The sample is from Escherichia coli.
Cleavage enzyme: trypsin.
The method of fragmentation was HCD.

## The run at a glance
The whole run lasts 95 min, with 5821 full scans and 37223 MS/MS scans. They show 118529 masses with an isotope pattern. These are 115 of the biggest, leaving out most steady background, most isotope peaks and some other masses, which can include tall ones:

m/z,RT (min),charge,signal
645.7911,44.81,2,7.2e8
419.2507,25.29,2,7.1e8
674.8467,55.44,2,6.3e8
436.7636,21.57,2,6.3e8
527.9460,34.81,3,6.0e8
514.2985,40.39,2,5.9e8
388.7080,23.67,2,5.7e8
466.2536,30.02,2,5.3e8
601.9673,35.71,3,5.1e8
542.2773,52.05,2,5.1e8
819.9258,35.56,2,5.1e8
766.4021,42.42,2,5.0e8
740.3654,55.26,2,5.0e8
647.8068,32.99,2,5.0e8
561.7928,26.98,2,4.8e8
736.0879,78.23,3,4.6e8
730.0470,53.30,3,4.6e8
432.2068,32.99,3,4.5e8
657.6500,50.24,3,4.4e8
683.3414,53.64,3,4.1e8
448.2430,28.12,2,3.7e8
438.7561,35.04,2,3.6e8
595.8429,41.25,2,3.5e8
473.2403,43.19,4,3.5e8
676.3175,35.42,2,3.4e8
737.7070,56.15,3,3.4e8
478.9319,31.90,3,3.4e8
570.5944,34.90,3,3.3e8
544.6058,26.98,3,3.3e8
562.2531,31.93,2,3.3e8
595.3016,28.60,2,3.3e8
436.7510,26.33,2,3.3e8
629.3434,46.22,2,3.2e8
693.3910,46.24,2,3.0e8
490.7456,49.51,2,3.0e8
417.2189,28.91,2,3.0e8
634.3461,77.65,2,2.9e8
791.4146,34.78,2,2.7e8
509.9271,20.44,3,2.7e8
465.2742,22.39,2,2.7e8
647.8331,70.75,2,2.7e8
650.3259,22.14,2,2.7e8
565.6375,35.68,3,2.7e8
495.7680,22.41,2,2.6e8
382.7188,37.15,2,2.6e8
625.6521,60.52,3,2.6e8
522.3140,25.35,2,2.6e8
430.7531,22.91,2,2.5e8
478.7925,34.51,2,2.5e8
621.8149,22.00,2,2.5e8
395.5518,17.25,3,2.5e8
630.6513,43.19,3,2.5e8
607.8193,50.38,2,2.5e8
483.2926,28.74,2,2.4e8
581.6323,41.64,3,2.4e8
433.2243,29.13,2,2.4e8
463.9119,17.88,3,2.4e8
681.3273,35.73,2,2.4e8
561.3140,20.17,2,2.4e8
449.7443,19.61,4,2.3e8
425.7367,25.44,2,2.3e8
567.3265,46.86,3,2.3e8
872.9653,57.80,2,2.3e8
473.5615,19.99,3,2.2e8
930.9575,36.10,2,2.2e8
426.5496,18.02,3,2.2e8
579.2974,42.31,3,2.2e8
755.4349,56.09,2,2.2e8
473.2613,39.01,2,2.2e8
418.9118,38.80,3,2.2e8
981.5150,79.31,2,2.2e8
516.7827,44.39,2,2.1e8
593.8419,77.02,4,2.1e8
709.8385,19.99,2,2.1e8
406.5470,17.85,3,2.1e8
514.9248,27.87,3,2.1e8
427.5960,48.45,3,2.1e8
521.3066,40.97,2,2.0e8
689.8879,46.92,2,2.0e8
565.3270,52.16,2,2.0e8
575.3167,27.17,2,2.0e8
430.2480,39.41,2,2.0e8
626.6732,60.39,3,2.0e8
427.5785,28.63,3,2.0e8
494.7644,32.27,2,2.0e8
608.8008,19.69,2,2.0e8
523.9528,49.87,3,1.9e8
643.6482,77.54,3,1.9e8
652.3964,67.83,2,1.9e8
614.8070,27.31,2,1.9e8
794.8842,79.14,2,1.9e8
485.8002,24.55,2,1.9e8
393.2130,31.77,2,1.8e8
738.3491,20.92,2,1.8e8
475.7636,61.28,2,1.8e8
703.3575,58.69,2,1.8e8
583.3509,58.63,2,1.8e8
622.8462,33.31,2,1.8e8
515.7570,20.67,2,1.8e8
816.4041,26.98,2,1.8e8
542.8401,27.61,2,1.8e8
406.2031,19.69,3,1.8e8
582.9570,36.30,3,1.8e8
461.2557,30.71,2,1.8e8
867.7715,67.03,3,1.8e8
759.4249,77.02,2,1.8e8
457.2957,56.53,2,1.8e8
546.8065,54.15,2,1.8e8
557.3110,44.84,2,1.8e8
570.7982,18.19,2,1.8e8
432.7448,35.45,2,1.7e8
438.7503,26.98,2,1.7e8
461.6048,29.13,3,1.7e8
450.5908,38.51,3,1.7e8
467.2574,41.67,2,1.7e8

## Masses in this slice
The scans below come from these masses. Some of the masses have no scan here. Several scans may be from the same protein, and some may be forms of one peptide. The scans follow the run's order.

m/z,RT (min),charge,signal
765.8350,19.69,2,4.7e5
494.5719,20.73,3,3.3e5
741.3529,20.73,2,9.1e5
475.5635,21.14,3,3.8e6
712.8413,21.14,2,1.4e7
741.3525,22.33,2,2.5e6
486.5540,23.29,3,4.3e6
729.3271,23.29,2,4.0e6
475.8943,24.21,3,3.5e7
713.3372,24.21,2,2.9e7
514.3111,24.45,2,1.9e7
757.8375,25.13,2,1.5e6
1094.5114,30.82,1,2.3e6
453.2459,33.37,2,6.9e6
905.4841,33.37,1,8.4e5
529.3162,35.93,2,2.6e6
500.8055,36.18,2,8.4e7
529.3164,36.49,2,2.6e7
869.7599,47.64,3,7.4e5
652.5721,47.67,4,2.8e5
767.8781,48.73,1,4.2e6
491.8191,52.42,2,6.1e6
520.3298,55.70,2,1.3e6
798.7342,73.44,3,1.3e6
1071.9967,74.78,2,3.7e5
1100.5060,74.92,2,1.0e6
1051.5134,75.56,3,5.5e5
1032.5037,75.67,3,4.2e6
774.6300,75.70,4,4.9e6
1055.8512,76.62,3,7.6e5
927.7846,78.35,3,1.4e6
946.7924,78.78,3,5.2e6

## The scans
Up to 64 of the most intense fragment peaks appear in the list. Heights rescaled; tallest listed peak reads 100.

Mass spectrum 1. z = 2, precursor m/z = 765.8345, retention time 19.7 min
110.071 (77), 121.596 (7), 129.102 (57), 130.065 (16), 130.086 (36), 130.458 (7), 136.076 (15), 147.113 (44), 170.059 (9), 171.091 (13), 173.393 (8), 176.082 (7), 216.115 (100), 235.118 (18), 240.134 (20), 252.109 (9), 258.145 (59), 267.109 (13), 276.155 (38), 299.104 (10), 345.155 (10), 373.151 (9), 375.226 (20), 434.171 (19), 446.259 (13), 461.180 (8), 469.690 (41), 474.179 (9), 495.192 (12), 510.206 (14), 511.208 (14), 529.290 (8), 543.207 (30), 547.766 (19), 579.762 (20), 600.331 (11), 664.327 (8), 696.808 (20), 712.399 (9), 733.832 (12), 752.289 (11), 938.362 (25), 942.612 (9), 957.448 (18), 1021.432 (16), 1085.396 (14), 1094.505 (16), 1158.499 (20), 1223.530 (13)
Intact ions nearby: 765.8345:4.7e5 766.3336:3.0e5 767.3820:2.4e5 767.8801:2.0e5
Peak identities: 147.113 is y1, 276.155 is y2, 375.226 is y3, 446.259 is y4, 664.327 is y6, 1158.499 is y10, 579.762 is y10++, 373.151 is b2, 510.206 is b3, 434.171 is b6++, 938.362 is b7, 469.690 is b7++, 1085.396 is b8, 543.207 is b8++, 129.102 is y1-H2O, 130.086 is y1-NH3, 258.145 is y2-H2O, 600.331 is y6-CH4SO, 547.766 is y10-CH4SO++, 461.180 is b7-NH3++, 216.115 is a1, 345.155 is a2, 733.832 is precursor-CH4SO++, 252.109 is internal-HN, 267.109 is internal-EH, 495.192 is internal-HNQD, 110.071 is immonium H
Candidate: [+57.0215]-WEHNQDAM[+15.9949]AVEK, 55% / WE[+57.0215]HNQDAM[+15.9949]AVEK, 15% / other, 30%
Too few site-determining ions to place the modification firmly.
Source protein: Transaldolase A (talA, P0A869), if the peptide is right

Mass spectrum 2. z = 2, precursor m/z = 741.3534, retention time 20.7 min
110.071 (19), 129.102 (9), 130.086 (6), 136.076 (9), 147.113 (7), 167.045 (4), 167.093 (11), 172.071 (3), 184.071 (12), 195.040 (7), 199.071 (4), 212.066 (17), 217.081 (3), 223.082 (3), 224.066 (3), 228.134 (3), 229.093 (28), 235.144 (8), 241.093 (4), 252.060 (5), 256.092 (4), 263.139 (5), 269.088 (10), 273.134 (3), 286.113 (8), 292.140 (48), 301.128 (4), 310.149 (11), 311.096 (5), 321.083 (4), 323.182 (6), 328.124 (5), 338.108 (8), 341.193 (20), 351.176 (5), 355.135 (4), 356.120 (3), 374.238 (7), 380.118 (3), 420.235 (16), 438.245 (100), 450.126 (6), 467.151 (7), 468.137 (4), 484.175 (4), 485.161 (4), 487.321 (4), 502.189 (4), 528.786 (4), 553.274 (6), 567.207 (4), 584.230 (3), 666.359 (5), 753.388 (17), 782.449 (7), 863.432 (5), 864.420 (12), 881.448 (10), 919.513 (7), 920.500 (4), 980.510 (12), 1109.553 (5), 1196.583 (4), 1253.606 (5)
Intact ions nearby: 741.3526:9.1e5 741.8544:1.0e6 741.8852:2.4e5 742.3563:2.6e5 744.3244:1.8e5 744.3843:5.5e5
Peak identities: 147.113 is y1, 341.193 is y2, 438.245 is y3, 553.274 is y4, 666.359 is y5, 753.388 is y6, 881.448 is y7, 980.510 is y8, 1109.553 is y9, 1196.583 is y10, 1253.606 is y11, 229.093 is b2, 286.113 is b3, 502.189 is b5, 129.102 is y1-H2O, 130.086 is y1-NH3, 323.182 is y2-H2O, 420.235 is y3-H2O, 863.432 is y7-H2O, 864.420 is y7-NH3, 212.066 is b2-NH3, 269.088 is b3-NH3, 355.135 is b4-H2O, 356.120 is b4-NH3, 484.175 is b5-H2O, 485.161 is b5-NH3, 584.230 is b6-NH3, 172.071 is internal-NG, 199.071 is internal-SE-H2O, 217.081 is internal-SE, 228.134 is internal-VQ, 292.140 is internal-PH[+57.0215], 110.071 is immonium H
Candidate: NNGSEVQSLDPH[+57.0215]K, 90%
Source protein: Periplasmic oligopeptide-binding protein OppA (oppA, P23843)

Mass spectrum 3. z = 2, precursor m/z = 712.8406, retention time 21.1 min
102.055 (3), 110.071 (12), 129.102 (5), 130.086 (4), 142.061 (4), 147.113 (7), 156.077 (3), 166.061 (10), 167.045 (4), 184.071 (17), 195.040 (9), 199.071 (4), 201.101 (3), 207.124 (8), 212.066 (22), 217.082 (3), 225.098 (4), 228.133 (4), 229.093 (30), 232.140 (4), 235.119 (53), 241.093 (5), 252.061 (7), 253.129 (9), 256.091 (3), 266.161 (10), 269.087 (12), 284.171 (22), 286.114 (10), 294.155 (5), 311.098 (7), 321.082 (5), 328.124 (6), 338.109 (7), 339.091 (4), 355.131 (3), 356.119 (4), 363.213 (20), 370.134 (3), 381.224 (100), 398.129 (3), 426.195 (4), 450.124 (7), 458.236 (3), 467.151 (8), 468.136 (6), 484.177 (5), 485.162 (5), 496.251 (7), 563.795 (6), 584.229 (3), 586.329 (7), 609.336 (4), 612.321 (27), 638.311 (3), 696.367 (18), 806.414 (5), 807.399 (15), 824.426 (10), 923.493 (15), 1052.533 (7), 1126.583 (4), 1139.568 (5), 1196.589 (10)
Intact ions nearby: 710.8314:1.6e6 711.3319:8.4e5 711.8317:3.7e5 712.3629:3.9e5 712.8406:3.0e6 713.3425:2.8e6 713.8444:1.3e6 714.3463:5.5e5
Against scan 2, the neutral mass is about 57.03 Da lighter. Shared peaks include that scan's b2, b3 and y1. Shifted by that mass: scan 2's y2 to 284.171, y3 to 381.224, y4 to 496.251, y5 to 609.336, y6 to 696.367.
Peak identities: 147.113 is y1, 284.171 is y2, 381.224 is y3, 496.251 is y4, 609.336 is y5, 696.367 is y6, 824.426 is y7, 923.493 is y8, 1052.533 is y9, 1139.568 is y10, 1196.589 is y11, 229.093 is b2, 286.114 is b3, 129.102 is y1-H2O, 130.086 is y1-NH3, 266.161 is y2-H2O, 363.213 is y3-H2O, 806.414 is y7-H2O, 807.399 is y7-NH3, 212.066 is b2-NH3, 269.087 is b3-NH3, 356.119 is b4-NH3, 484.177 is b5-H2O, 485.162 is b5-NH3, 584.229 is b6-NH3, 201.101 is a2, 199.071 is internal-SE-H2O, 207.124 is internal-PH-CO, 217.082 is internal-SE, 228.133 is internal-VQ, 235.119 is internal-PH, 102.055 is immonium E, 110.071 is immonium H
Candidate: NNGSEVQSLDPHK, 99%
Source protein: Periplasmic oligopeptide-binding protein OppA (oppA, P23843)

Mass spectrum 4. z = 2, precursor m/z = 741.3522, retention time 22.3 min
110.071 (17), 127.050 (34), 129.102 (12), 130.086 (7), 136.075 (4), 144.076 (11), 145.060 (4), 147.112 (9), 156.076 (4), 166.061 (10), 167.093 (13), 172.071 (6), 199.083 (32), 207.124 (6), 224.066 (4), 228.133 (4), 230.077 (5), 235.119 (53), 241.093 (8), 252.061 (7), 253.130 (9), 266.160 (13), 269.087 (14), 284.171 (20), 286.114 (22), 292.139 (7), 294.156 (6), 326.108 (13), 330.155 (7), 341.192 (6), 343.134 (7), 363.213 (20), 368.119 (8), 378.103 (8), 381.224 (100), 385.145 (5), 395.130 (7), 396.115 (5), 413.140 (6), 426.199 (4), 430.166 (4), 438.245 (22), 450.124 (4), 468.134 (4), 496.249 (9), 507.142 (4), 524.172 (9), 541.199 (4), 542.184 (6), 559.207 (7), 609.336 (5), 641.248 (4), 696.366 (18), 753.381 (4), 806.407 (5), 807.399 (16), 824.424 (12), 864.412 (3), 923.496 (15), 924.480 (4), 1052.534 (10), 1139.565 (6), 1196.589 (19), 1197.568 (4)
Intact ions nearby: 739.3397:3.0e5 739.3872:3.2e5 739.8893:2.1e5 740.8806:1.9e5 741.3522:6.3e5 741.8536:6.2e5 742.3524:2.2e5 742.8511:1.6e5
Relative to scan 3, the neutral mass is about 57.02 Da heavier. Recurring here: that scan's y4, y5, y6, y7, y8, y9, y10 and y11. Shifted by that mass: scan 3's b2 to 286.114, b3 to 343.134.
Peak identities: 147.112 is y1, 284.171 is y2, 381.224 is y3, 496.249 is y4, 609.336 is y5, 696.366 is y6, 824.424 is y7, 923.496 is y8, 1052.534 is y9, 1139.565 is y10, 1196.589 is y11, 172.071 is b1, 286.114 is b2, 343.134 is b3, 430.166 is b4, 559.207 is b5, 129.102 is y1-H2O, 130.086 is y1-NH3, 266.160 is y2-H2O, 363.213 is y3-H2O, 806.407 is y7-H2O, 807.399 is y7-NH3, 269.087 is b2-NH3, 326.108 is b3-NH3, 413.140 is b4-NH3, 541.199 is b5-H2O, 542.184 is b5-NH3, 641.248 is b6-NH3, 144.076 is a1, 127.050 is internal-GS-H2O, 145.060 is internal-GS, 207.124 is internal-PH-CO, 228.133 is internal-VQ, 235.119 is internal-PH, 110.071 is immonium H
Candidate: [+57.0215]-NNGSEVQSLDPHK, 85% / other, 15%
Source protein: Periplasmic oligopeptide-binding protein OppA (oppA, P23843)

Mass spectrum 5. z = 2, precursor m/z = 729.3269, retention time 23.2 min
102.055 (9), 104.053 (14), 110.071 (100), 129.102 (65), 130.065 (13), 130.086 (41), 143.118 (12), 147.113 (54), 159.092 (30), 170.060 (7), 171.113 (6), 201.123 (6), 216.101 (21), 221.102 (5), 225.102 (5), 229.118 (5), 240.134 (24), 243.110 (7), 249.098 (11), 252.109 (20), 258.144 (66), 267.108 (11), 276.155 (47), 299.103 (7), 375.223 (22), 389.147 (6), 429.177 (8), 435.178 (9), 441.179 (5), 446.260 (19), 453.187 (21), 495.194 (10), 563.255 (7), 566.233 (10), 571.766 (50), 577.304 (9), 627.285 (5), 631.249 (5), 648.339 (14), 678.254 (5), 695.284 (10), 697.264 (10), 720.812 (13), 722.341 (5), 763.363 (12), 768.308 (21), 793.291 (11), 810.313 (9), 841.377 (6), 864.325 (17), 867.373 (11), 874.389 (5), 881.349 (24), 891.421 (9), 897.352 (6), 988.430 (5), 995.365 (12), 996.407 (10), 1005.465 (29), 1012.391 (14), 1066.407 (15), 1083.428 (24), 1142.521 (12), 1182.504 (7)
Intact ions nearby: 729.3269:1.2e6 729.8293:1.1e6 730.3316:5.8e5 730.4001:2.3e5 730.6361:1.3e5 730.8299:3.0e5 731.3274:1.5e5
Peak identities: 147.113 is y1, 276.155 is y2, 375.223 is y3, 446.260 is y4, 577.304 is y5, 648.339 is y6, 763.363 is y7, 891.421 is y8, 1005.465 is y9, 1142.521 is y10, 571.766 is y10++, 453.187 is b3, 695.284 is b5, 810.313 is b6, 881.349 is b7, 441.179 is b7++, 1012.391 is b8, 1083.428 is b9, 1182.504 is b10, 129.102 is y1-H2O, 130.086 is y1-NH3, 258.144 is y2-H2O, 874.389 is y8-NH3, 988.430 is y9-NH3, 563.255 is y10-NH3++, 627.285 is y11-H2O++, 435.178 is b3-H2O, 793.291 is b6-NH3, 864.325 is b7-NH3, 995.365 is b8-NH3, 1066.407 is b9-NH3, 720.812 is precursor-NH3++, 143.118 is internal-AV-CO, 171.113 is internal-AV, 201.123 is internal-VE-CO, 229.118 is internal-VE, 243.110 is internal-NQ, 249.098 is internal-EH-H2O, 252.109 is internal-HN, 267.108 is internal-EH, 389.147 is internal-DAMA, 495.194 is internal-HNQD, 102.055 is immonium E, 104.053 is immonium M, 110.071 is immonium H, 159.092 is immonium W
Candidate: WEHNQDAMAVEK, 99%
Source protein: Transaldolase A (talA, P0A869)

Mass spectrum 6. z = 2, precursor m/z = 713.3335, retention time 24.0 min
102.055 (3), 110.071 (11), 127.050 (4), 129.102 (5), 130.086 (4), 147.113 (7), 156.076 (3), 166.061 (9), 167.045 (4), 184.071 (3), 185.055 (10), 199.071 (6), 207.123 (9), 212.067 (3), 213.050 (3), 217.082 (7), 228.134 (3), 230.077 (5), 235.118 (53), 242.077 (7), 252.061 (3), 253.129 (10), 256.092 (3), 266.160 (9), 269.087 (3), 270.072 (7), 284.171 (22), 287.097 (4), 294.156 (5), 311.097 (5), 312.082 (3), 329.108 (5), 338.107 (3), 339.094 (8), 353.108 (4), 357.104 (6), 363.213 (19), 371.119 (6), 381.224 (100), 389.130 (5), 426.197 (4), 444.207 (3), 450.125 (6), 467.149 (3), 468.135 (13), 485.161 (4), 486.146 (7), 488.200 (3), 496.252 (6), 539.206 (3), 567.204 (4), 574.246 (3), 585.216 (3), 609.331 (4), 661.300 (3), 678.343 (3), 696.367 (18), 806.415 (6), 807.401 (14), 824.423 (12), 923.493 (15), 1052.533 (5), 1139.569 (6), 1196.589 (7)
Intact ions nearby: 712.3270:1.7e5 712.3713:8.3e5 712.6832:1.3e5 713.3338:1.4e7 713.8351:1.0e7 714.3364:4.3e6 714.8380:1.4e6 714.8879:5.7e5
Compared with scan 3, the neutral mass is about 0.99 Da heavier. The peaks in common include scan 3's y4, y5, y6, y7, y8, y9, y10 and y11. Moved by the same mass: scan 3's b2 to 230.077, b3 to 287.097.
Peak identities: 147.113 is y1, 284.171 is y2, 381.224 is y3, 496.252 is y4, 609.331 is y5, 696.367 is y6, 824.423 is y7, 923.493 is y8, 1052.533 is y9, 1139.569 is y10, 1196.589 is y11, 230.077 is b2, 287.097 is b3, 129.102 is y1-H2O, 130.086 is y1-NH3, 266.160 is y2-H2O, 363.213 is y3-H2O, 806.415 is y7-H2O, 807.401 is y7-NH3, 212.067 is b2-H2O, 213.050 is b2-NH3, 269.087 is b3-H2O, 270.072 is b3-NH3, 357.104 is b4-NH3, 485.161 is b5-H2O, 486.146 is b5-NH3, 585.216 is b6-NH3, 199.071 is internal-SE-H2O, 207.123 is internal-PH-CO, 217.082 is internal-SE, 228.134 is internal-VQ, 235.118 is internal-PH, 389.130 is internal-N[+0.9840]GSE, 444.207 is internal-SEVQ, 102.055 is immonium E, 110.071 is immonium H
Candidate: NN[+0.9840]GSEVQSLDPHK, 98%
Source protein: Periplasmic oligopeptide-binding protein OppA (oppA, P23843)

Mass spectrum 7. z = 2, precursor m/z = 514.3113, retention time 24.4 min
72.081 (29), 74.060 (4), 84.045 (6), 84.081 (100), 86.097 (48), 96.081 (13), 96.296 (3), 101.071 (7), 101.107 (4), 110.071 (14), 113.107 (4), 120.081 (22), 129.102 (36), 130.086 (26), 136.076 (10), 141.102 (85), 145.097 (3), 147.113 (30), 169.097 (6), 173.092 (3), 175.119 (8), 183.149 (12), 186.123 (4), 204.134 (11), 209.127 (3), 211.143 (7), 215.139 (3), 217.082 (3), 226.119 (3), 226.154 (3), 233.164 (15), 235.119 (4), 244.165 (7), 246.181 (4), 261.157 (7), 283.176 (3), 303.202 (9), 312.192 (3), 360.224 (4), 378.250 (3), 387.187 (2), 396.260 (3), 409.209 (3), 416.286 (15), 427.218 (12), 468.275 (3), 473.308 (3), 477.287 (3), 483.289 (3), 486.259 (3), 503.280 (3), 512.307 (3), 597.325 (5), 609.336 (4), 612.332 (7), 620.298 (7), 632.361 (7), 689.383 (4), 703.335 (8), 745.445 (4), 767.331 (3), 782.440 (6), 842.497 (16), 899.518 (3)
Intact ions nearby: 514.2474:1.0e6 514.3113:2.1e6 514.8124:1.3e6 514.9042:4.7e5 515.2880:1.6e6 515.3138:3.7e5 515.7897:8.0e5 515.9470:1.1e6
Peak identities: 147.113 is y1, 246.181 is y2, 303.202 is y3, 416.286 is y4, 632.361 is y6, 745.445 is y7, 842.497 is y8, 186.123 is b1, 283.176 is b2, 396.260 is b3, 612.332 is b5, 782.440 is b7, 129.102 is y1-H2O, 130.086 is y1-NH3, 378.250 is b3-H2O, 312.192 is internal-PIT, 387.187 is internal-TDLG, 427.218 is internal-PITD, 597.325 is internal-PITDLG, 72.081 is immonium V, 74.060 is immonium T, 84.081 is immonium K-NH3, 86.097 is immonium L/I, 101.107 is immonium K
Candidate: [+57.0215]-KPITDLGVK, 75% / K[+57.0215]PITDLGVK, 10%
Too few site-determining ions to place the modification firmly.
Source protein: Periplasmic oligopeptide-binding protein OppA (oppA, P23843)

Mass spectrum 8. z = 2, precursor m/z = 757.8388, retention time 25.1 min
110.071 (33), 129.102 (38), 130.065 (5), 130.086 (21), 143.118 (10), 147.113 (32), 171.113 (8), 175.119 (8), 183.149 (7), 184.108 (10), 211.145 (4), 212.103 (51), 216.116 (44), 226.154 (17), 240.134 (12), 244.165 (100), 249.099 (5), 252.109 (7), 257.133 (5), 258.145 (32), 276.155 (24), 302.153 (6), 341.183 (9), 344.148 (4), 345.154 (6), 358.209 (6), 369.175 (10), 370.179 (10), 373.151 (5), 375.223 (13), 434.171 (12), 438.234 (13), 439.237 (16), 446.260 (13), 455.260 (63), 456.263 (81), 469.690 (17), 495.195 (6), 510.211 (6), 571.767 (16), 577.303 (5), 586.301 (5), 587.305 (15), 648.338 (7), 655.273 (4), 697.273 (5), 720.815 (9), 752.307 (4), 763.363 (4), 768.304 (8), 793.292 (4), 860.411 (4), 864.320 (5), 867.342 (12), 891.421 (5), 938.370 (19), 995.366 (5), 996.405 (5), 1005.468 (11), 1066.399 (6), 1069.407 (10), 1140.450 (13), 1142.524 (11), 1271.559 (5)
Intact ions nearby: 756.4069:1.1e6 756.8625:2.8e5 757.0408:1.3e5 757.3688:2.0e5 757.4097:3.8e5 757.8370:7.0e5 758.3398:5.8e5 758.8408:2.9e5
Against scan 5, this peptide measures about 57.02 Da heavier. The peaks in common include that scan's y4, y5, y6, y7, y8, y9, y10 and y10++. Moved by the same mass, divided by the ion's charge: that scan's b3 to 510.211, b5 to 752.307, b6 to 867.342, b7 to 938.370, b7++ to 469.690.
Peak identities: 147.113 is y1, 276.155 is y2, 375.223 is y3, 446.260 is y4, 577.303 is y5, 648.338 is y6, 763.363 is y7, 891.421 is y8, 1005.468 is y9, 1142.524 is y10, 571.767 is y10++, 1271.559 is y11, 373.151 is b2, 510.211 is b3, 752.307 is b5, 867.342 is b6, 434.171 is b6++, 938.370 is b7, 469.690 is b7++, 1069.407 is b8, 1140.450 is b9, 129.102 is y1-H2O, 130.086 is y1-NH3, 258.145 is y2-H2O, 216.116 is a1, 345.154 is a2, 302.153 is internal-MAV, 495.195 is internal-HNQD, 110.071 is immonium H
Candidate: [+57.0215]-WEHNQDAMAVEK, 80% / other, 20%
Source protein: Transaldolase A (talA, P0A869), if the peptide is right

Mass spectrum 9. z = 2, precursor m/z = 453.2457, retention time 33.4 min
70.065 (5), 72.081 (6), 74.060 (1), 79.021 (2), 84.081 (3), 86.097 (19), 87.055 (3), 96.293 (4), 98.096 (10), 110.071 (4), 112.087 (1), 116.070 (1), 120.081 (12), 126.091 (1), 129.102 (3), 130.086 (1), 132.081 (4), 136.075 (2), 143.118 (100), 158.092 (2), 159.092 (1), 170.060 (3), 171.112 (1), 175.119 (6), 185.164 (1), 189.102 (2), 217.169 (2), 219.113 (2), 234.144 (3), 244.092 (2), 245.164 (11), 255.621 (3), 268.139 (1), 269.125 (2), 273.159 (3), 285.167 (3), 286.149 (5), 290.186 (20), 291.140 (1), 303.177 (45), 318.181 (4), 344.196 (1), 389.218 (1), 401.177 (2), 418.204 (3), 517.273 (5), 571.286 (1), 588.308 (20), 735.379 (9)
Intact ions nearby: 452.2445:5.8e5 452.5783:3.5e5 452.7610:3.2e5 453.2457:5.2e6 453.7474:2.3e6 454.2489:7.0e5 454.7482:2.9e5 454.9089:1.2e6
Peak identities: 175.119 is y1, 303.177 is y2, 418.204 is y3, 517.273 is y4, 588.308 is y5, 735.379 is y6, 171.112 is b1, 318.181 is b2, 389.218 is b3, 158.092 is y1-NH3, 285.167 is y2-H2O, 286.149 is y2-NH3, 401.177 is y3-NH3, 571.286 is y5-NH3, 143.118 is a1, 290.186 is a2, 219.113 is internal-FA, 244.092 is internal-DQ, 72.081 is immonium V, 86.097 is immonium L/I, 112.087 is immonium R-NH3, 120.081 is immonium F
Candidate: [+57.0215]-LFAVDQR, 90%
Source protein: Transaldolase A (talA, P0A869)

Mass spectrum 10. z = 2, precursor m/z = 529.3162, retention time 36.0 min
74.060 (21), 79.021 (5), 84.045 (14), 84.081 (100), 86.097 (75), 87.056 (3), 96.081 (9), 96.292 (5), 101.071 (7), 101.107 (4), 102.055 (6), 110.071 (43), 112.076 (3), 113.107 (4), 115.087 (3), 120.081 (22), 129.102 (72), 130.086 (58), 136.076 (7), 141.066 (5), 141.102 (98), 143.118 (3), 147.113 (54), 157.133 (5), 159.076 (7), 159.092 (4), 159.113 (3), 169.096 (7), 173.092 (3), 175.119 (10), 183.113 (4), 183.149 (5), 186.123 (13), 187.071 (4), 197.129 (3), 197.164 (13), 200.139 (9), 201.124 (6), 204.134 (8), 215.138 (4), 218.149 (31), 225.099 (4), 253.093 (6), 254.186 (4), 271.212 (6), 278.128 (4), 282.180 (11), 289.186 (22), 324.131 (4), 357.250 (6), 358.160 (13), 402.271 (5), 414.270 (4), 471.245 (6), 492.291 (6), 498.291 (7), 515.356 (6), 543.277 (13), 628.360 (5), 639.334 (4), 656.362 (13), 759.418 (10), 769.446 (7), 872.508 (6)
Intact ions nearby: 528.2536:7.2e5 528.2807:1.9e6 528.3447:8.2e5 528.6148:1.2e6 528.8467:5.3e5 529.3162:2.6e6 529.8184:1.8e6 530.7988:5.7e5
Peak identities: 147.113 is y1, 218.149 is y2, 289.186 is y3, 402.271 is y4, 515.356 is y5, 759.418 is y7, 872.508 is y8, 186.123 is b1, 543.277 is b4, 656.362 is b5, 769.446 is b6, 129.102 is y1-H2O, 130.086 is y1-NH3, 200.139 is y2-H2O, 201.124 is y2-NH3, 282.180 is b2-NH3, 639.334 is b5-NH3, 271.212 is a2, 358.160 is internal-LED, 471.245 is internal-LEDL, 84.045 is immonium E-H2O, 84.081 is immonium K-NH3, 86.097 is immonium L/I, 101.107 is immonium K, 102.055 is immonium E
Candidate: [+57.0215]-KLEDLLAAK, 70% / K[+57.0215]LEDLLAAK, 15%
Too few site-determining ions to place the modification firmly.
Source protein: Transaldolase A (talA, P0A869)

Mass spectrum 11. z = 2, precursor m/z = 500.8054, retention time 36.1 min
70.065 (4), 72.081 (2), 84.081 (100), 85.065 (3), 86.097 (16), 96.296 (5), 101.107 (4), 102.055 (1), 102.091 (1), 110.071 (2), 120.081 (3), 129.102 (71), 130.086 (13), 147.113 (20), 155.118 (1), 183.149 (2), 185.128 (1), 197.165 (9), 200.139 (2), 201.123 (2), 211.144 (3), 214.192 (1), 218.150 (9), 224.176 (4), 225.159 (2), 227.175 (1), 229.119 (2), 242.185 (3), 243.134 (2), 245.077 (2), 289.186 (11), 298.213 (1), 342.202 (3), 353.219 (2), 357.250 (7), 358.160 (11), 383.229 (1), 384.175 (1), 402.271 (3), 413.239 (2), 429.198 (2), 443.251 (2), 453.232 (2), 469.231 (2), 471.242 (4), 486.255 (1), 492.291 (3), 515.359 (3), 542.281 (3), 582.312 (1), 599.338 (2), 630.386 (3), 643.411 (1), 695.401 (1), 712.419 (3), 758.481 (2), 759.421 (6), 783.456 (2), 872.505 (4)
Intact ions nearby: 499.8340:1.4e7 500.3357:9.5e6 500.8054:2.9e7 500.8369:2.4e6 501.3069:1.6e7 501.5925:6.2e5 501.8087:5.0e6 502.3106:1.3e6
Peak identities: 147.113 is y1, 218.150 is y2, 289.186 is y3, 402.271 is y4, 515.359 is y5, 630.386 is y6, 759.421 is y7, 872.505 is y8, 242.185 is b2, 486.255 is b4, 599.338 is b5, 712.419 is b6, 783.456 is b7, 129.102 is y1-H2O, 130.086 is y1-NH3, 200.139 is y2-H2O, 201.123 is y2-NH3, 224.176 is b2-H2O, 225.159 is b2-NH3, 353.219 is b3-H2O, 469.231 is b4-NH3, 582.312 is b5-NH3, 695.401 is b6-NH3, 383.229 is b7-H2O++, 101.107 is a1, 214.192 is a2, 492.291 is precursor-NH3++, 298.213 is internal-LLA, 342.202 is internal-DLL, 358.160 is internal-LED, 413.239 is internal-DLLA, 471.242 is internal-LEDL, 84.081 is immonium K-NH3, 86.097 is immonium L/I, 102.055 is immonium E
Candidate: KLEDLLAAK, 99%
Source protein: Transaldolase A (talA, P0A869)

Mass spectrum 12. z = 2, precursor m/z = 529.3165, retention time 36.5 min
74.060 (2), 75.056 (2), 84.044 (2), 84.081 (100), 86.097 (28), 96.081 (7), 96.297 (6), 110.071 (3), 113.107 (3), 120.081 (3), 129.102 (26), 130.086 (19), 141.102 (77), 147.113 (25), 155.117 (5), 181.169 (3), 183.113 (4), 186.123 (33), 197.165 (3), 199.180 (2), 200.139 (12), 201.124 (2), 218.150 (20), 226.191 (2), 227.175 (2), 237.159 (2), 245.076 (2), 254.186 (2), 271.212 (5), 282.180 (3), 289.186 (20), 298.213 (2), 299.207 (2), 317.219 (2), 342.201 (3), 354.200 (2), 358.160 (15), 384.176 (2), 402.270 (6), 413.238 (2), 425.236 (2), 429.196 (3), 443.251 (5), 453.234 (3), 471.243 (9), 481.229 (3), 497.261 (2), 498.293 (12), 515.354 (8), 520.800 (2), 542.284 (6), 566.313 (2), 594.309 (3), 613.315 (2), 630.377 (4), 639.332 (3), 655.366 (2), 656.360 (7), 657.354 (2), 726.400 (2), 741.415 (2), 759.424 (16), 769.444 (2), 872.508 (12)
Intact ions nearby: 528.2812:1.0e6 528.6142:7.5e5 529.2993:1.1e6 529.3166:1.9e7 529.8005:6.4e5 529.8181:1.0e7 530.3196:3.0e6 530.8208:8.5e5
Against scan 11, the neutral mass is about 57.02 Da heavier. The peaks in common include that scan's y1, y2, y3, y4, y5, y6, y7 and y8. Moved by the same mass: scan 11's b2 to 299.207, b5 to 656.360, b6 to 769.444.
Peak identities: 147.113 is y1, 218.150 is y2, 289.186 is y3, 402.270 is y4, 515.354 is y5, 630.377 is y6, 759.424 is y7, 872.508 is y8, 186.123 is b1, 299.207 is b2, 656.360 is b5, 769.444 is b6, 129.102 is y1-H2O, 130.086 is y1-NH3, 200.139 is y2-H2O, 201.124 is y2-NH3, 741.415 is y7-H2O, 282.180 is b2-NH3, 639.332 is b5-NH3, 271.212 is a2, 520.800 is precursor-NH3++, 298.213 is internal-LLA, 342.201 is internal-DLL, 358.160 is internal-LED, 413.238 is internal-DLLA, 471.243 is internal-LEDL, 84.044 is immonium E-H2O, 84.081 is immonium K-NH3, 86.097 is immonium L/I
Candidate: [+57.0215]-KLEDLLAAK, 80% / K[+57.0215]LEDLLAAK, 10%
Too few site-determining ions to place the modification firmly.
Source protein: Transaldolase A (talA, P0A869)

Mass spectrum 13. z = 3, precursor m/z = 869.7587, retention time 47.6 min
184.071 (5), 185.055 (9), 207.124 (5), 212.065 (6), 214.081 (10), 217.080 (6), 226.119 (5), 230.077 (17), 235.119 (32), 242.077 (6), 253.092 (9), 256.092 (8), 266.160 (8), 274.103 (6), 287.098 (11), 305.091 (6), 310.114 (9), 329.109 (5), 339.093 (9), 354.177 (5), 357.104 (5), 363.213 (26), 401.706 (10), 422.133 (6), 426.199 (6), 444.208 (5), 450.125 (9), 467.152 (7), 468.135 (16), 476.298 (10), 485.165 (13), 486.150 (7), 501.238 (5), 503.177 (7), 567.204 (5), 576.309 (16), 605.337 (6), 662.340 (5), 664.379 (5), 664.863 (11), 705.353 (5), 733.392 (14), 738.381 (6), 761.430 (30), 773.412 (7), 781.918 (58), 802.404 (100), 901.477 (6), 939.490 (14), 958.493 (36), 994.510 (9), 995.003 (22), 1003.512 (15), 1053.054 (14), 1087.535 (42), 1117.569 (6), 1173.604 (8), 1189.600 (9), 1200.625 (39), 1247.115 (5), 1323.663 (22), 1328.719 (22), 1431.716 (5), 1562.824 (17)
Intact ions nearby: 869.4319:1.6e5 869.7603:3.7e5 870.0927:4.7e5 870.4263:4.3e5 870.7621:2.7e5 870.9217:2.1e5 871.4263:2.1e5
Compared with scan 6, the neutral mass is about 1181.60 Da heavier. The peaks in common include that scan's b2 and b3. Moved by the same mass: scan 6's y1 to 1328.719 (y12 here), y3 to 1562.824 (y14 here).
Peak identities: 576.309 is y5, 705.353 is y6, 802.404 is y7, 401.706 is y7++, 901.477 is y8, 958.493 is y9, 1087.535 is y10, 1200.625 is y11, 1328.719 is y12, 664.863 is y12++, 733.392 is y13++, 1562.824 is y14, 781.918 is y14++, 939.490 is y17++, 1003.512 is y18++, 1053.054 is y19++, 1117.569 is y20++, 1189.600 is y22++, 1247.115 is y23++, 230.077 is b2, 287.098 is b3, 503.177 is b5, 773.412 is y14-NH3++, 994.510 is y18-H2O++, 995.003 is y18-NH3++, 212.065 is b2-H2O, 357.104 is b4-NH3, 485.165 is b5-H2O, 486.150 is b5-NH3, 207.124 is internal-PH-CO, 217.080 is internal-SE, 235.119 is internal-PH, 256.092 is internal-GSE-H2O, 266.160 is internal-HK, 274.103 is internal-GSE, 363.213 is internal-PHK, 444.208 is internal-SEVQ, 476.298 is internal-PHKI, 605.337 is internal-PHKIE
Candidate: NN[+0.9840]GSEVQSLDPHKIEGVPESNISR, 95%
Source protein: Periplasmic oligopeptide-binding protein OppA (oppA, P23843)

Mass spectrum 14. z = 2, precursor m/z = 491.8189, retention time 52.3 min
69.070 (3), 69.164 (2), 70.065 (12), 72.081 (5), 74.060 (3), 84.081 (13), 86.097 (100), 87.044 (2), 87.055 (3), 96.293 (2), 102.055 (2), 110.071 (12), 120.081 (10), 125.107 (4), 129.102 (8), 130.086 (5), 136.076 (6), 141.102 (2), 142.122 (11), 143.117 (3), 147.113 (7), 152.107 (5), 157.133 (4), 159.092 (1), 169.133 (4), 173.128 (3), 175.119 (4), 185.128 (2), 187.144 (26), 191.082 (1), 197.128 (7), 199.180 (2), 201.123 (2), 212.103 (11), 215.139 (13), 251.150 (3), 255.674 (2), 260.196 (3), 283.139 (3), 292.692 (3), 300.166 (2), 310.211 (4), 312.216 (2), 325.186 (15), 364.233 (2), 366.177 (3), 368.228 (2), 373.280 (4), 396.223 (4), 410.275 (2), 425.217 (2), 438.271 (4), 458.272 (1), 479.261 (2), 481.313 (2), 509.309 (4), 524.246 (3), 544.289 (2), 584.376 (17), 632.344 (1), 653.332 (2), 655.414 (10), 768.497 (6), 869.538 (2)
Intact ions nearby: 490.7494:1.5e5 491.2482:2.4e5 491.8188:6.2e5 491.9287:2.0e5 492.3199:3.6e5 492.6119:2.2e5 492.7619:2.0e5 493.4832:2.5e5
Peak identities: 147.113 is y1, 260.196 is y2, 373.280 is y3, 584.376 is y5, 292.692 is y5++, 655.414 is y6, 768.497 is y7, 869.538 is y8, 215.139 is b2, 129.102 is y1-H2O, 130.086 is y1-NH3, 197.128 is b2-H2O, 310.211 is b3-H2O, 187.144 is a2, 157.133 is internal-IA-CO, 185.128 is internal-IA, 212.103 is internal-PN, 283.139 is internal-APN, 325.186 is internal-PNL, 396.223 is internal-IAPN, 438.271 is internal-PNLL, 70.065 is immonium P, 74.060 is immonium T, 84.081 is immonium K-NH3, 86.097 is immonium L/I, 87.055 is immonium N
Candidate: LTIAPNLLK, 99%
Source protein: Transaldolase A (talA, P0A869)

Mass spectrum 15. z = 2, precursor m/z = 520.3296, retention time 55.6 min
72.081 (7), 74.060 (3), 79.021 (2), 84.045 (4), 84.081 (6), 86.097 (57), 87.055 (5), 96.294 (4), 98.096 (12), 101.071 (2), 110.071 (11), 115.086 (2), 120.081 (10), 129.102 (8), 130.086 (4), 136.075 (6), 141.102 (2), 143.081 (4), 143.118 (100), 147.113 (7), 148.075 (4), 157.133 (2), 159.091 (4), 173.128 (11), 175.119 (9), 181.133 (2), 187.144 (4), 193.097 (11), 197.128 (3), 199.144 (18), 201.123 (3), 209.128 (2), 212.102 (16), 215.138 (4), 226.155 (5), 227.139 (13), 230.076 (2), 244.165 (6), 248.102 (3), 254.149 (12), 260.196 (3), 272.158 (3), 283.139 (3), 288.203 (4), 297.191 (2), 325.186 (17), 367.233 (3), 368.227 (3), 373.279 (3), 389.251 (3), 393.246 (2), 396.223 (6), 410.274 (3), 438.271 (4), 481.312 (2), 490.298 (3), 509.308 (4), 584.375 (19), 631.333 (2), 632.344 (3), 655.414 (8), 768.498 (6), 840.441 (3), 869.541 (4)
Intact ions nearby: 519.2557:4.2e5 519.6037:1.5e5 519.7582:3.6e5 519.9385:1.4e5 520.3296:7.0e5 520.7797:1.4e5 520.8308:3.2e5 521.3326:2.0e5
Against scan 14, the neutral mass is about 57.02 Da heavier. Shared peaks include that scan's y1, y2, y3, y5, y6, y7 and y8. Shifted by that mass: scan 14's b2 to 272.158.
Peak identities: 147.113 is y1, 260.196 is y2, 373.279 is y3, 244.165 is y4++, 584.375 is y5, 655.414 is y6, 768.498 is y7, 869.541 is y8, 272.158 is b2, 129.102 is y1-H2O, 130.086 is y1-NH3, 254.149 is b2-H2O, 367.233 is b3-H2O, 438.271 is b4-H2O, 143.118 is a1, 187.144 is internal-TI-CO, 197.128 is internal-TI-H2O, 212.102 is internal-PN, 215.138 is internal-TI, 283.139 is internal-APN, 325.186 is internal-PNL, 396.223 is internal-IAPN, 74.060 is immonium T, 84.081 is immonium K-NH3, 86.097 is immonium L/I, 87.055 is immonium N
Candidate: [+57.0215]-LTIAPNLLK, 90%
Source protein: Transaldolase A (talA, P0A869)

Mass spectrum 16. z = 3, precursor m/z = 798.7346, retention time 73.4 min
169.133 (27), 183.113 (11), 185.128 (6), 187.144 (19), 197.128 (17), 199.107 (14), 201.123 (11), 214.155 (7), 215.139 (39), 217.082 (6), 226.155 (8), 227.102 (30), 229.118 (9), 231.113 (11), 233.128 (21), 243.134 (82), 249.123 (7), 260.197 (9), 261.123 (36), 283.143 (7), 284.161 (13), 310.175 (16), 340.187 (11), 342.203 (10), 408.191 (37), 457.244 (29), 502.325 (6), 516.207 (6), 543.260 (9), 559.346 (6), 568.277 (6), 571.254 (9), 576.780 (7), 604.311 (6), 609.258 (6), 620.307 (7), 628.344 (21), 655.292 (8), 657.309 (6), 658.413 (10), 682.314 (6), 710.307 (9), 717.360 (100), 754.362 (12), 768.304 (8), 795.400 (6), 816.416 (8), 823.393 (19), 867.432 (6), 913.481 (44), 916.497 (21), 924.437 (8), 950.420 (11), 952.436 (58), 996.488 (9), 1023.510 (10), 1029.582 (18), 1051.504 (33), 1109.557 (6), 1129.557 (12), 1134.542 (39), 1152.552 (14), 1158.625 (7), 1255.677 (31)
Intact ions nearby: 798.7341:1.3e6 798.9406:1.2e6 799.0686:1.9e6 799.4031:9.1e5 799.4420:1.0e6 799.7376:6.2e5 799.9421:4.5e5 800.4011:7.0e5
Peak identities: 310.175 is y2, 457.244 is y3, 620.307 is y4, 717.360 is y5, 913.481 is y7, 1129.557 is y9, 185.128 is b2, 609.258 is b5, 710.307 is b6, 823.393 is b7, 952.436 is b8, 1051.504 is b9, 1152.552 is b10, 576.780 is b10++, 1134.542 is b10-H2O, 682.314 is a6, 795.400 is a7, 924.437 is a8, 1023.510 is a9, 342.203 is internal-LEV, 408.191 is internal-PYF, 571.254 is internal-PYFY, 604.311 is internal-PVPYF
Candidate: AIDDH[+57.0215]TLEVTLSEPVPYFYK, 50% / [+57.0215]-AIDDHTLEVTLSEPVPYFYK, 10% / AID[+57.0215]DHTLEVTLSEPVPYFYK, 5% / AIDD[+57.0215]HTLEVTLSEPVPYFYK, 5% / other, 30%
Too few site-determining ions to place the modification firmly.
Source protein: Periplasmic oligopeptide-binding protein OppA (oppA, P23843), if the peptide is right

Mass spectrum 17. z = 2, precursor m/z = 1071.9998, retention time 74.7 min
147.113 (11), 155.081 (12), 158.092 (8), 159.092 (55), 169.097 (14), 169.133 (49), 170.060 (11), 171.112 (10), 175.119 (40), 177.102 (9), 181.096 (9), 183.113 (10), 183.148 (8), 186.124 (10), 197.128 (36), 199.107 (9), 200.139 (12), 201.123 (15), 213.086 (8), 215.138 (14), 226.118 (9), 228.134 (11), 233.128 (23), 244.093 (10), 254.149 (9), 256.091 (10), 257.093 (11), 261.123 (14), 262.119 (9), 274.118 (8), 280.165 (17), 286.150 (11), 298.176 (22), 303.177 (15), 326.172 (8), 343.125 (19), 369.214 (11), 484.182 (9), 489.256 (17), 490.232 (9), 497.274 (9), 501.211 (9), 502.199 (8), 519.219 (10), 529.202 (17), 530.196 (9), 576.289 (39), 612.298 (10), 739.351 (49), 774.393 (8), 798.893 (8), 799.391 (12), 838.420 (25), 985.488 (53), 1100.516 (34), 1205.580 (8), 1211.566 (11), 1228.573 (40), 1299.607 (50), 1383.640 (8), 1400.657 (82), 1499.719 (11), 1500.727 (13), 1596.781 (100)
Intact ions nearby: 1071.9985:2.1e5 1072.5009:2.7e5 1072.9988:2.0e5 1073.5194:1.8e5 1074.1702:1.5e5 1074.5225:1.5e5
Peak identities: 175.119 is y1, 303.177 is y2, 489.256 is y3, 576.289 is y4, 739.351 is y5, 838.420 is y6, 985.488 is y7, 1100.516 is y8, 1228.573 is y9, 1299.607 is y10, 1400.657 is y11, 1499.719 is y12, 1596.781 is y13, 798.893 is y13++, 274.118 is b2, 158.092 is y1-NH3, 286.150 is y2-NH3, 1383.640 is y11-NH3, 529.202 is b5-H2O, 169.133 is internal-PV-CO, 171.112 is internal-TP-CO, 181.096 is internal-TP-H2O, 183.113 is internal-VT-H2O, 197.128 is internal-PV, 199.107 is internal-TP, 201.123 is internal-VT, 244.093 is internal-QD, 280.165 is internal-TPV-H2O, 298.176 is internal-TPV, 369.214 is internal-PVTA, 490.232 is internal-QDFV, 497.274 is internal-PVTAQ, 612.298 is internal-PVTAQD, 159.092 is immonium W, 799.391 is y13++ 13C, 1500.727 is y12 13C
Candidate: WSDGTPVTAQDFVYSWQR, 99%
Source protein: Periplasmic oligopeptide-binding protein OppA (oppA, P23843)

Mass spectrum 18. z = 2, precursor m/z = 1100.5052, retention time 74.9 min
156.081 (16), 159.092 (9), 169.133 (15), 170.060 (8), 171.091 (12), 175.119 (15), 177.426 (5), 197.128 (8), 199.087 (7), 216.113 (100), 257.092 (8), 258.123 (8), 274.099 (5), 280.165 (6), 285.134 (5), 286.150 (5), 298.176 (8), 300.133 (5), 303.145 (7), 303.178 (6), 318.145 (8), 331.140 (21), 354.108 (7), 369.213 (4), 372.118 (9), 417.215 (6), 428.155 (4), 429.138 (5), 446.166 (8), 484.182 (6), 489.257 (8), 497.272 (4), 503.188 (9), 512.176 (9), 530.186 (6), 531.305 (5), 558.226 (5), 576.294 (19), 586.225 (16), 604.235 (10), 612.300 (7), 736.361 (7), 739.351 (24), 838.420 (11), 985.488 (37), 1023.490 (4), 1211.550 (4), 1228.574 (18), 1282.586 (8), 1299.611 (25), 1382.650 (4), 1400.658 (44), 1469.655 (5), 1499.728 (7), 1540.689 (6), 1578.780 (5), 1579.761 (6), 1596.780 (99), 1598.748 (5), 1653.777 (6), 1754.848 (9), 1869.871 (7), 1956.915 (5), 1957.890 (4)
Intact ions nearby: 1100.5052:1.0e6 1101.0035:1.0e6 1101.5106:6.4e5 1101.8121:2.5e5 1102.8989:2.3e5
Relative to scan 17, this peptide measures about 57.01 Da heavier. The peaks in common include scan 17's y5, y6, y7, y9, y10, y11, y12 and y13.
Peak identities: 175.119 is y1, 303.178 is y2, 489.257 is y3, 576.294 is y4, 739.351 is y5, 838.420 is y6, 985.488 is y7, 1228.574 is y9, 1299.611 is y10, 1400.658 is y11, 1499.728 is y12, 1596.780 is y13, 1754.848 is y15, 1869.871 is y16, 1956.915 is y17, 331.140 is b2, 446.166 is b3, 503.188 is b4, 604.235 is b5, 286.150 is y2-NH3, 1211.550 is y9-NH3, 1282.586 is y10-NH3, 1382.650 is y11-H2O, 1578.780 is y13-H2O, 1579.761 is y13-NH3, 428.155 is b3-H2O, 586.225 is b5-H2O, 216.113 is a1, 303.145 is a2, 169.133 is internal-PV-CO, 197.128 is internal-PV, 280.165 is internal-TPV-H2O, 298.176 is internal-TPV, 369.213 is internal-PVTA, 497.272 is internal-PVTAQ, 612.300 is internal-PVTAQD, 159.092 is immonium W
Candidate: [+57.0215]-WSDGTPVTAQDFVYSWQR, 80% / other, 20%
Source protein: Periplasmic oligopeptide-binding protein OppA (oppA, P23843), if the peptide is right

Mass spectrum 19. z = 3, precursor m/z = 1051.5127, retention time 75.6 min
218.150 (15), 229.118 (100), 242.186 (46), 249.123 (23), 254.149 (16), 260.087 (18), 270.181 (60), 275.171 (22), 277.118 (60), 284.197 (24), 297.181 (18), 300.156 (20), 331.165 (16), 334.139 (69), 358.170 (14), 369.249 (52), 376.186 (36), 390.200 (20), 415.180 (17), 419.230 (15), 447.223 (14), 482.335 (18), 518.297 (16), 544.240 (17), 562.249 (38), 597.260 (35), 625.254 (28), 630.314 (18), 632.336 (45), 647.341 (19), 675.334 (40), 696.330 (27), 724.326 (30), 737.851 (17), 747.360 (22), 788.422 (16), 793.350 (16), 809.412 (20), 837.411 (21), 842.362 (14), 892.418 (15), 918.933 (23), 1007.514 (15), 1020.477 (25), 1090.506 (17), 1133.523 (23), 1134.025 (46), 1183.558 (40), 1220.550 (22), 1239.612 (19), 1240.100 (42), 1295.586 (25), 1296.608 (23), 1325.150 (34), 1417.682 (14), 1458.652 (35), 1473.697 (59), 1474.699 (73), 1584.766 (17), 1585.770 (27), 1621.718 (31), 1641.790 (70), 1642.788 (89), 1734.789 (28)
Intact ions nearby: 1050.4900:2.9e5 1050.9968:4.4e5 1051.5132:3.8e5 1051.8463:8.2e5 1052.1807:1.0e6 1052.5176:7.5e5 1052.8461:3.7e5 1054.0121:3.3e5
Peak identities: 218.150 is y2, 390.200 is y3, 518.297 is y4, 632.336 is y5, 747.360 is y6, 1020.477 is y8, 1220.550 is y10, 1473.697 is y13, 1641.790 is y15, 1133.523 is y21++, 1239.612 is y23++, 229.118 is b2, 376.186 is b3, 562.249 is b5, 675.334 is b6, 788.422 is b7, 544.240 is b5-H2O, 647.341 is a6, 254.149 is internal-PGV, 284.197 is internal-GLL, 300.156 is internal-EGL, 334.139 is internal-FEG, 358.170 is internal-DNK, 447.223 is internal-LFEG, 1134.025 is y21++ 13C, 1474.699 is y13 13C, 1642.788 is y15 13C
Candidate: DLFEGLLVSDLDGHPAPGVAESWDNKD[+57.0215]AK, 50% / DLFEGLLVSDLDGHPAPGVAESWDNKDAK[+57.0215], 15% / DLFEGLLVSDLDGHPAPGVAESWDNK[+57.0215]DAK, 10% / other, 25%
Too few site-determining ions to place the modification firmly.
Source protein: Periplasmic oligopeptide-binding protein OppA (oppA, P23843), if the peptide is right

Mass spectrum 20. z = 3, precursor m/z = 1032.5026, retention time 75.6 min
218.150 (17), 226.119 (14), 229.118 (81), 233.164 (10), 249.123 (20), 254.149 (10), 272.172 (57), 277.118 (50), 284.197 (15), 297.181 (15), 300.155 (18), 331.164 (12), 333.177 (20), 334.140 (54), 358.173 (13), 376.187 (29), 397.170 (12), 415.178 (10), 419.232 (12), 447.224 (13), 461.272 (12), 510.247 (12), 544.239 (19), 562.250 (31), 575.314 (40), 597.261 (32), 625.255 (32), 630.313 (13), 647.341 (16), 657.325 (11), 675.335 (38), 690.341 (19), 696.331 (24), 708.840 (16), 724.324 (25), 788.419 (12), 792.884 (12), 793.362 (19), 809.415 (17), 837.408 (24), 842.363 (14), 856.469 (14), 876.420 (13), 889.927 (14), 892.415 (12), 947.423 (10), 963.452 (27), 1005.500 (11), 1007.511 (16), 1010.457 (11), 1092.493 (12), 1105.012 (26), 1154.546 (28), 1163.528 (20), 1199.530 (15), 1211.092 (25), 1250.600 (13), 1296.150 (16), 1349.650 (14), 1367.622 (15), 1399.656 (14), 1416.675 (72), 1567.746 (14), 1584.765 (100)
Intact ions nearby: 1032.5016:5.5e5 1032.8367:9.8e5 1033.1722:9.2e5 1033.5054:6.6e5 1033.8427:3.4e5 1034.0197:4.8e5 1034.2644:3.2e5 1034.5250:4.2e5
Peak identities: 218.150 is y2, 333.177 is y3, 461.272 is y4, 575.314 is y5, 690.341 is y6, 876.420 is y7, 963.452 is y8, 1092.493 is y9, 1163.528 is y10, 1416.675 is y13, 708.840 is y13++, 1584.765 is y15, 792.884 is y15++, 889.927 is y17++, 1105.012 is y21++, 1154.546 is y22++, 1211.092 is y23++, 1296.150 is y25++, 229.118 is b2, 376.187 is b3, 562.250 is b5, 675.335 is b6, 788.419 is b7, 1399.656 is y13-NH3, 1567.746 is y15-NH3, 358.173 is b3-H2O, 544.239 is b5-H2O, 657.325 is b6-H2O, 647.341 is a6, 226.119 is internal-APG, 249.123 is internal-FE-CO, 254.149 is internal-PGV, 277.118 is internal-FE, 284.197 is internal-GLL, 300.155 is internal-EGL, 334.140 is internal-FEG, 447.224 is internal-LFEG
Candidate: DLFEGLLVSDLDGHPAPGVAESWDNKDAK, 99%
Source protein: Periplasmic oligopeptide-binding protein OppA (oppA, P23843)

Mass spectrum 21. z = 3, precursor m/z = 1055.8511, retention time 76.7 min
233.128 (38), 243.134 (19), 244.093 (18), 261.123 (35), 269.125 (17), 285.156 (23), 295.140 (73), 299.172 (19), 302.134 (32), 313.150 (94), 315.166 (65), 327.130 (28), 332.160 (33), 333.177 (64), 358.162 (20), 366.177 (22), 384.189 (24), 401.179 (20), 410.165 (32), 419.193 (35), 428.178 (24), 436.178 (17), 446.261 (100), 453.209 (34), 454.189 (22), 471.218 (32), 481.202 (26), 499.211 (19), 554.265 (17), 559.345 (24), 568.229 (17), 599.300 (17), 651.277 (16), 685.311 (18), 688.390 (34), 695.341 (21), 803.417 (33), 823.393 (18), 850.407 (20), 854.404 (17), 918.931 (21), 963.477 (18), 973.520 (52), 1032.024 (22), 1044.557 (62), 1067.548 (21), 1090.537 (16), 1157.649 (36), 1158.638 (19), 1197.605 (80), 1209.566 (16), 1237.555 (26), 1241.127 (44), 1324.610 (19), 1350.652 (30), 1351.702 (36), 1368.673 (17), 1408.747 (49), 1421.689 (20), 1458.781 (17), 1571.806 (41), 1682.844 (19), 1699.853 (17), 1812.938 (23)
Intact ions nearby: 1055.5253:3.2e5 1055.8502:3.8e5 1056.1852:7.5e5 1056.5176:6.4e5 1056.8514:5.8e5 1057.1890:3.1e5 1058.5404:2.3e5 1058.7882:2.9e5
Peak identities: 333.177 is y3, 446.261 is y4, 559.345 is y5, 688.390 is y6, 803.417 is y7, 973.520 is y9, 1044.557 is y10, 1157.649 is y11, 1351.702 is y12, 1408.747 is y13, 1571.806 is y14, 1699.853 is y15, 1812.938 is y16, 1032.024 is y18++, 1067.548 is y19++, 1197.605 is y21++, 1241.127 is y22++, 302.134 is b3, 685.311 is b7, 315.166 is y3-H2O, 1682.844 is y15-NH3, 233.128 is internal-PY-CO, 243.134 is internal-EI, 261.123 is internal-PY, 295.140 is internal-PNT-H2O, 313.150 is internal-PNT, 327.130 is internal-DPN, 332.160 is internal-PYA, 358.162 is internal-IDE, 384.189 is internal-PNTA, 419.193 is internal-ASPY, 428.178 is internal-DPNT, 471.218 is internal-PNTAS, 695.341 is internal-PYASYL
Candidate: SVDPNTASPYASYLQYGH[+57.0215]IAGIDEILEGK, 85% / other, 15%
Source protein: Periplasmic oligopeptide-binding protein OppA (oppA, P23843)

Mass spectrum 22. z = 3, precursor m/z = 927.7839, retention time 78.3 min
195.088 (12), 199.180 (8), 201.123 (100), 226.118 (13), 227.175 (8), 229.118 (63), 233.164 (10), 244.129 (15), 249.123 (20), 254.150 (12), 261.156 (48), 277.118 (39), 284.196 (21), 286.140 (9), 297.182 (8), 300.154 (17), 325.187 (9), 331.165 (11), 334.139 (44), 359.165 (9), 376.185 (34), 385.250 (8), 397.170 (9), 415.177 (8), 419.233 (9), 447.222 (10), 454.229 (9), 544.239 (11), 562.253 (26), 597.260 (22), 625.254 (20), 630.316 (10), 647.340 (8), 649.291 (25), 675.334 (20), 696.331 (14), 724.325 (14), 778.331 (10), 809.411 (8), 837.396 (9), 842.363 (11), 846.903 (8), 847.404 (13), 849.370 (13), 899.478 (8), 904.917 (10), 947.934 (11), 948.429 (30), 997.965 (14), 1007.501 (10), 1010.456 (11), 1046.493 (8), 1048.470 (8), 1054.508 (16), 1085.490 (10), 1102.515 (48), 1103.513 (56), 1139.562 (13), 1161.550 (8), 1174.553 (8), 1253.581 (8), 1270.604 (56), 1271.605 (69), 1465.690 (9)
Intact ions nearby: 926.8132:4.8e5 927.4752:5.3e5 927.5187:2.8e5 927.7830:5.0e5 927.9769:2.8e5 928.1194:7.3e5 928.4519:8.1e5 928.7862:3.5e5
Against scan 20, this peptide measures about 314.16 Da lighter. The peaks in common include scan 20's b2, b3, b5 and b6. Moved by the same mass: scan 20's y5 to 261.156 (y2 here), y8 to 649.291 (y5 here), y9 to 778.331 (y6 here), y10 to 849.370 (y7 here), y13 to 1102.515 (y10 here).
Peak identities: 261.156 is y2, 649.291 is y5, 778.331 is y6, 849.370 is y7, 948.429 is y8, 1102.515 is y10, 1270.604 is y12, 846.903 is y16++, 947.934 is y18++, 229.118 is b2, 376.185 is b3, 562.253 is b5, 675.334 is b6, 244.129 is y2-NH3, 1085.490 is y10-NH3, 1253.581 is y12-NH3, 724.325 is y14-NH3++, 544.239 is b5-H2O, 201.123 is a2, 647.340 is a6, 195.088 is internal-GH, 199.180 is internal-LL-CO, 226.118 is internal-APG, 227.175 is internal-LL, 249.123 is internal-FE-CO, 254.150 is internal-PGV, 277.118 is internal-FE, 284.196 is internal-GLL, 286.140 is internal-LDG, 300.154 is internal-EGL, 325.187 is internal-APGV, 334.139 is internal-FEG, 447.222 is internal-LFEG, 454.229 is internal-PGVAE, 847.404 is y16++ 13C, 1103.513 is y10 13C, 1271.605 is y12 13C
Candidate: DLFEGLLVSDLDGHPAPGVAESWDNK, 99%
Source protein: Periplasmic oligopeptide-binding protein OppA (oppA, P23843)

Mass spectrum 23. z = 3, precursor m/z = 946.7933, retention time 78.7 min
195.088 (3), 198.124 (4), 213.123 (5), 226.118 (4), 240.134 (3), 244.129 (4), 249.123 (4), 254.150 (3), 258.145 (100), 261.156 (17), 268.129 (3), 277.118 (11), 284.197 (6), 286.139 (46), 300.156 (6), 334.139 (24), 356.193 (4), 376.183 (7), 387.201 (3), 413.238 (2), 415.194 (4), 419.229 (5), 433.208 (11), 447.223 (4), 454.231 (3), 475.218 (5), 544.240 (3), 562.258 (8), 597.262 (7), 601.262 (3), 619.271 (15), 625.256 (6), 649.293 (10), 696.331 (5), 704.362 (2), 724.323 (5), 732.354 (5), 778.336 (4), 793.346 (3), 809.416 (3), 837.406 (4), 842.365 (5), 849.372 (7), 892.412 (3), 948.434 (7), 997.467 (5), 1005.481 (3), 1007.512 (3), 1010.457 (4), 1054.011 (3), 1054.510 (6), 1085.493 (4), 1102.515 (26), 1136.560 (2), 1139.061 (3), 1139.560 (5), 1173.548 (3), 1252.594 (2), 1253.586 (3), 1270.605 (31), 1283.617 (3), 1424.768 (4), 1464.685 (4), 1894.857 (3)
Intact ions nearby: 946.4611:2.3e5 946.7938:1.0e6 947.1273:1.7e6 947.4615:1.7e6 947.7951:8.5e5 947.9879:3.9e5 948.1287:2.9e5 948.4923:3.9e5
Relative to scan 22, the neutral mass is about 57.03 Da heavier. Shared peaks include that scan's y2, y5, y6, y7, y8, y10 and y12. Shifted by that mass: that scan's b2 to 286.139, b3 to 433.208, b5 to 619.271, b6 to 732.354.
Peak identities: 261.156 is y2, 376.183 is y3, 649.293 is y5, 778.336 is y6, 849.372 is y7, 948.434 is y8, 1102.515 is y10, 1173.548 is y11, 1270.605 is y12, 1464.685 is y14, 1894.857 is y18, 997.467 is y19++, 1054.011 is y20++, 286.139 is b2, 433.208 is b3, 619.271 is b5, 732.354 is b6, 1139.061 is b22++, 244.129 is y2-NH3, 1085.493 is y10-NH3, 1252.594 is y12-H2O, 1253.586 is y12-NH3, 268.129 is b2-H2O, 415.194 is b3-H2O, 544.240 is b4-H2O, 601.262 is b5-H2O, 258.145 is a2, 704.362 is a6, 195.088 is internal-GH, 226.118 is internal-APG, 249.123 is internal-FE-CO, 254.150 is internal-PGV, 277.118 is internal-FE, 284.197 is internal-GLL, 300.156 is internal-EGL, 334.139 is internal-FEG, 413.238 is internal-EGLL, 447.223 is internal-LFEG, 454.231 is internal-PGVAE, 1054.510 is y20++ 13C, 1139.560 is b22++ 13C
Candidate: [+57.0215]-DLFEGLLVSDLDGHPAPGVAESWDNK, 70% / other, 30%
Source protein: Periplasmic oligopeptide-binding protein OppA (oppA, P23843), if the peptide is right

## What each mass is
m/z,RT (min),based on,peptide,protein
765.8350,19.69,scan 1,[+57.0215]-WEHNQDAM[+15.9949]AVEK (uncertain),"talA, if the peptide is right"
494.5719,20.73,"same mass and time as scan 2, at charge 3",NNGSEVQSLDPH[+57.0215]K,oppA
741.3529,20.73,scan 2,NNGSEVQSLDPH[+57.0215]K,oppA
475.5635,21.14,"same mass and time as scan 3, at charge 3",NNGSEVQSLDPHK,oppA
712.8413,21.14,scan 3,NNGSEVQSLDPHK,oppA
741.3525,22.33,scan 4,[+57.0215]-NNGSEVQSLDPHK,oppA
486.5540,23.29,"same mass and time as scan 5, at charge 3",WEHNQDAMAVEK,talA
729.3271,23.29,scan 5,WEHNQDAMAVEK,talA
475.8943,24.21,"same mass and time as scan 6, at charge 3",NN[+0.9840]GSEVQSLDPHK,oppA
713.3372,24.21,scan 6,NN[+0.9840]GSEVQSLDPHK,oppA
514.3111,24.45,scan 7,[+57.0215]-KPITDLGVK (site uncertain),oppA
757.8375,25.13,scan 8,[+57.0215]-WEHNQDAMAVEK (uncertain),"talA, if the peptide is right"
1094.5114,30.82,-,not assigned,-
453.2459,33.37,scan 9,[+57.0215]-LFAVDQR,talA
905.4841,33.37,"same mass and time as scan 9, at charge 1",[+57.0215]-LFAVDQR,talA
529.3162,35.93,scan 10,[+57.0215]-KLEDLLAAK (site uncertain),talA
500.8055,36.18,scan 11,KLEDLLAAK,talA
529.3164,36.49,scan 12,[+57.0215]-KLEDLLAAK (site uncertain),talA
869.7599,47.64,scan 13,NN[+0.9840]GSEVQSLDPHKIEGVPESNISR,oppA
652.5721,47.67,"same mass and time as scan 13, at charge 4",NN[+0.9840]GSEVQSLDPHKIEGVPESNISR,oppA
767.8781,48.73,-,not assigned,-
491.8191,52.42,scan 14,LTIAPNLLK,talA
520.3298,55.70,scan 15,[+57.0215]-LTIAPNLLK,talA
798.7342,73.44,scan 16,AIDDH[+57.0215]TLEVTLSEPVPYFYK (uncertain),"oppA, if the peptide is right"
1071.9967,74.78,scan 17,WSDGTPVTAQDFVYSWQR,oppA
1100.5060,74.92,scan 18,[+57.0215]-WSDGTPVTAQDFVYSWQR (uncertain),"oppA, if the peptide is right"
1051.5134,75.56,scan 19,DLFEGLLVSDLDGHPAPGVAESWDNKD[+57.0215]AK (only a guess),"oppA, if the peptide is right"
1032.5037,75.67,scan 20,DLFEGLLVSDLDGHPAPGVAESWDNKDAK,oppA
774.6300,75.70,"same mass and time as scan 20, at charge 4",DLFEGLLVSDLDGHPAPGVAESWDNKDAK,oppA
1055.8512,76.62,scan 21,SVDPNTASPYASYLQYGH[+57.0215]IAGIDEILEGK,oppA
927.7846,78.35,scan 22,DLFEGLLVSDLDGHPAPGVAESWDNK,oppA
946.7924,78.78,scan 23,[+57.0215]-DLFEGLLVSDLDGHPAPGVAESWDNK (uncertain),"oppA, if the peptide is right"

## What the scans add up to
- Scans 2, 3, 4, 6, 7, 13, 17, 20, 21 and 22: 7 peptides of Periplasmic oligopeptide-binding protein OppA (oppA, P23843). These scans cover residues 44-96 and 108-163 of its 543 residues. Scans 16, 18, 19 and 23 may belong here too.
- Scans 5, 9, 10, 11, 12, 14 and 15: 4 peptides of Transaldolase A (talA, P0A869). These scans cover residues 241-249, 282-293 and 300-315 of its 316 residues. Scans 1 and 8 may belong here too.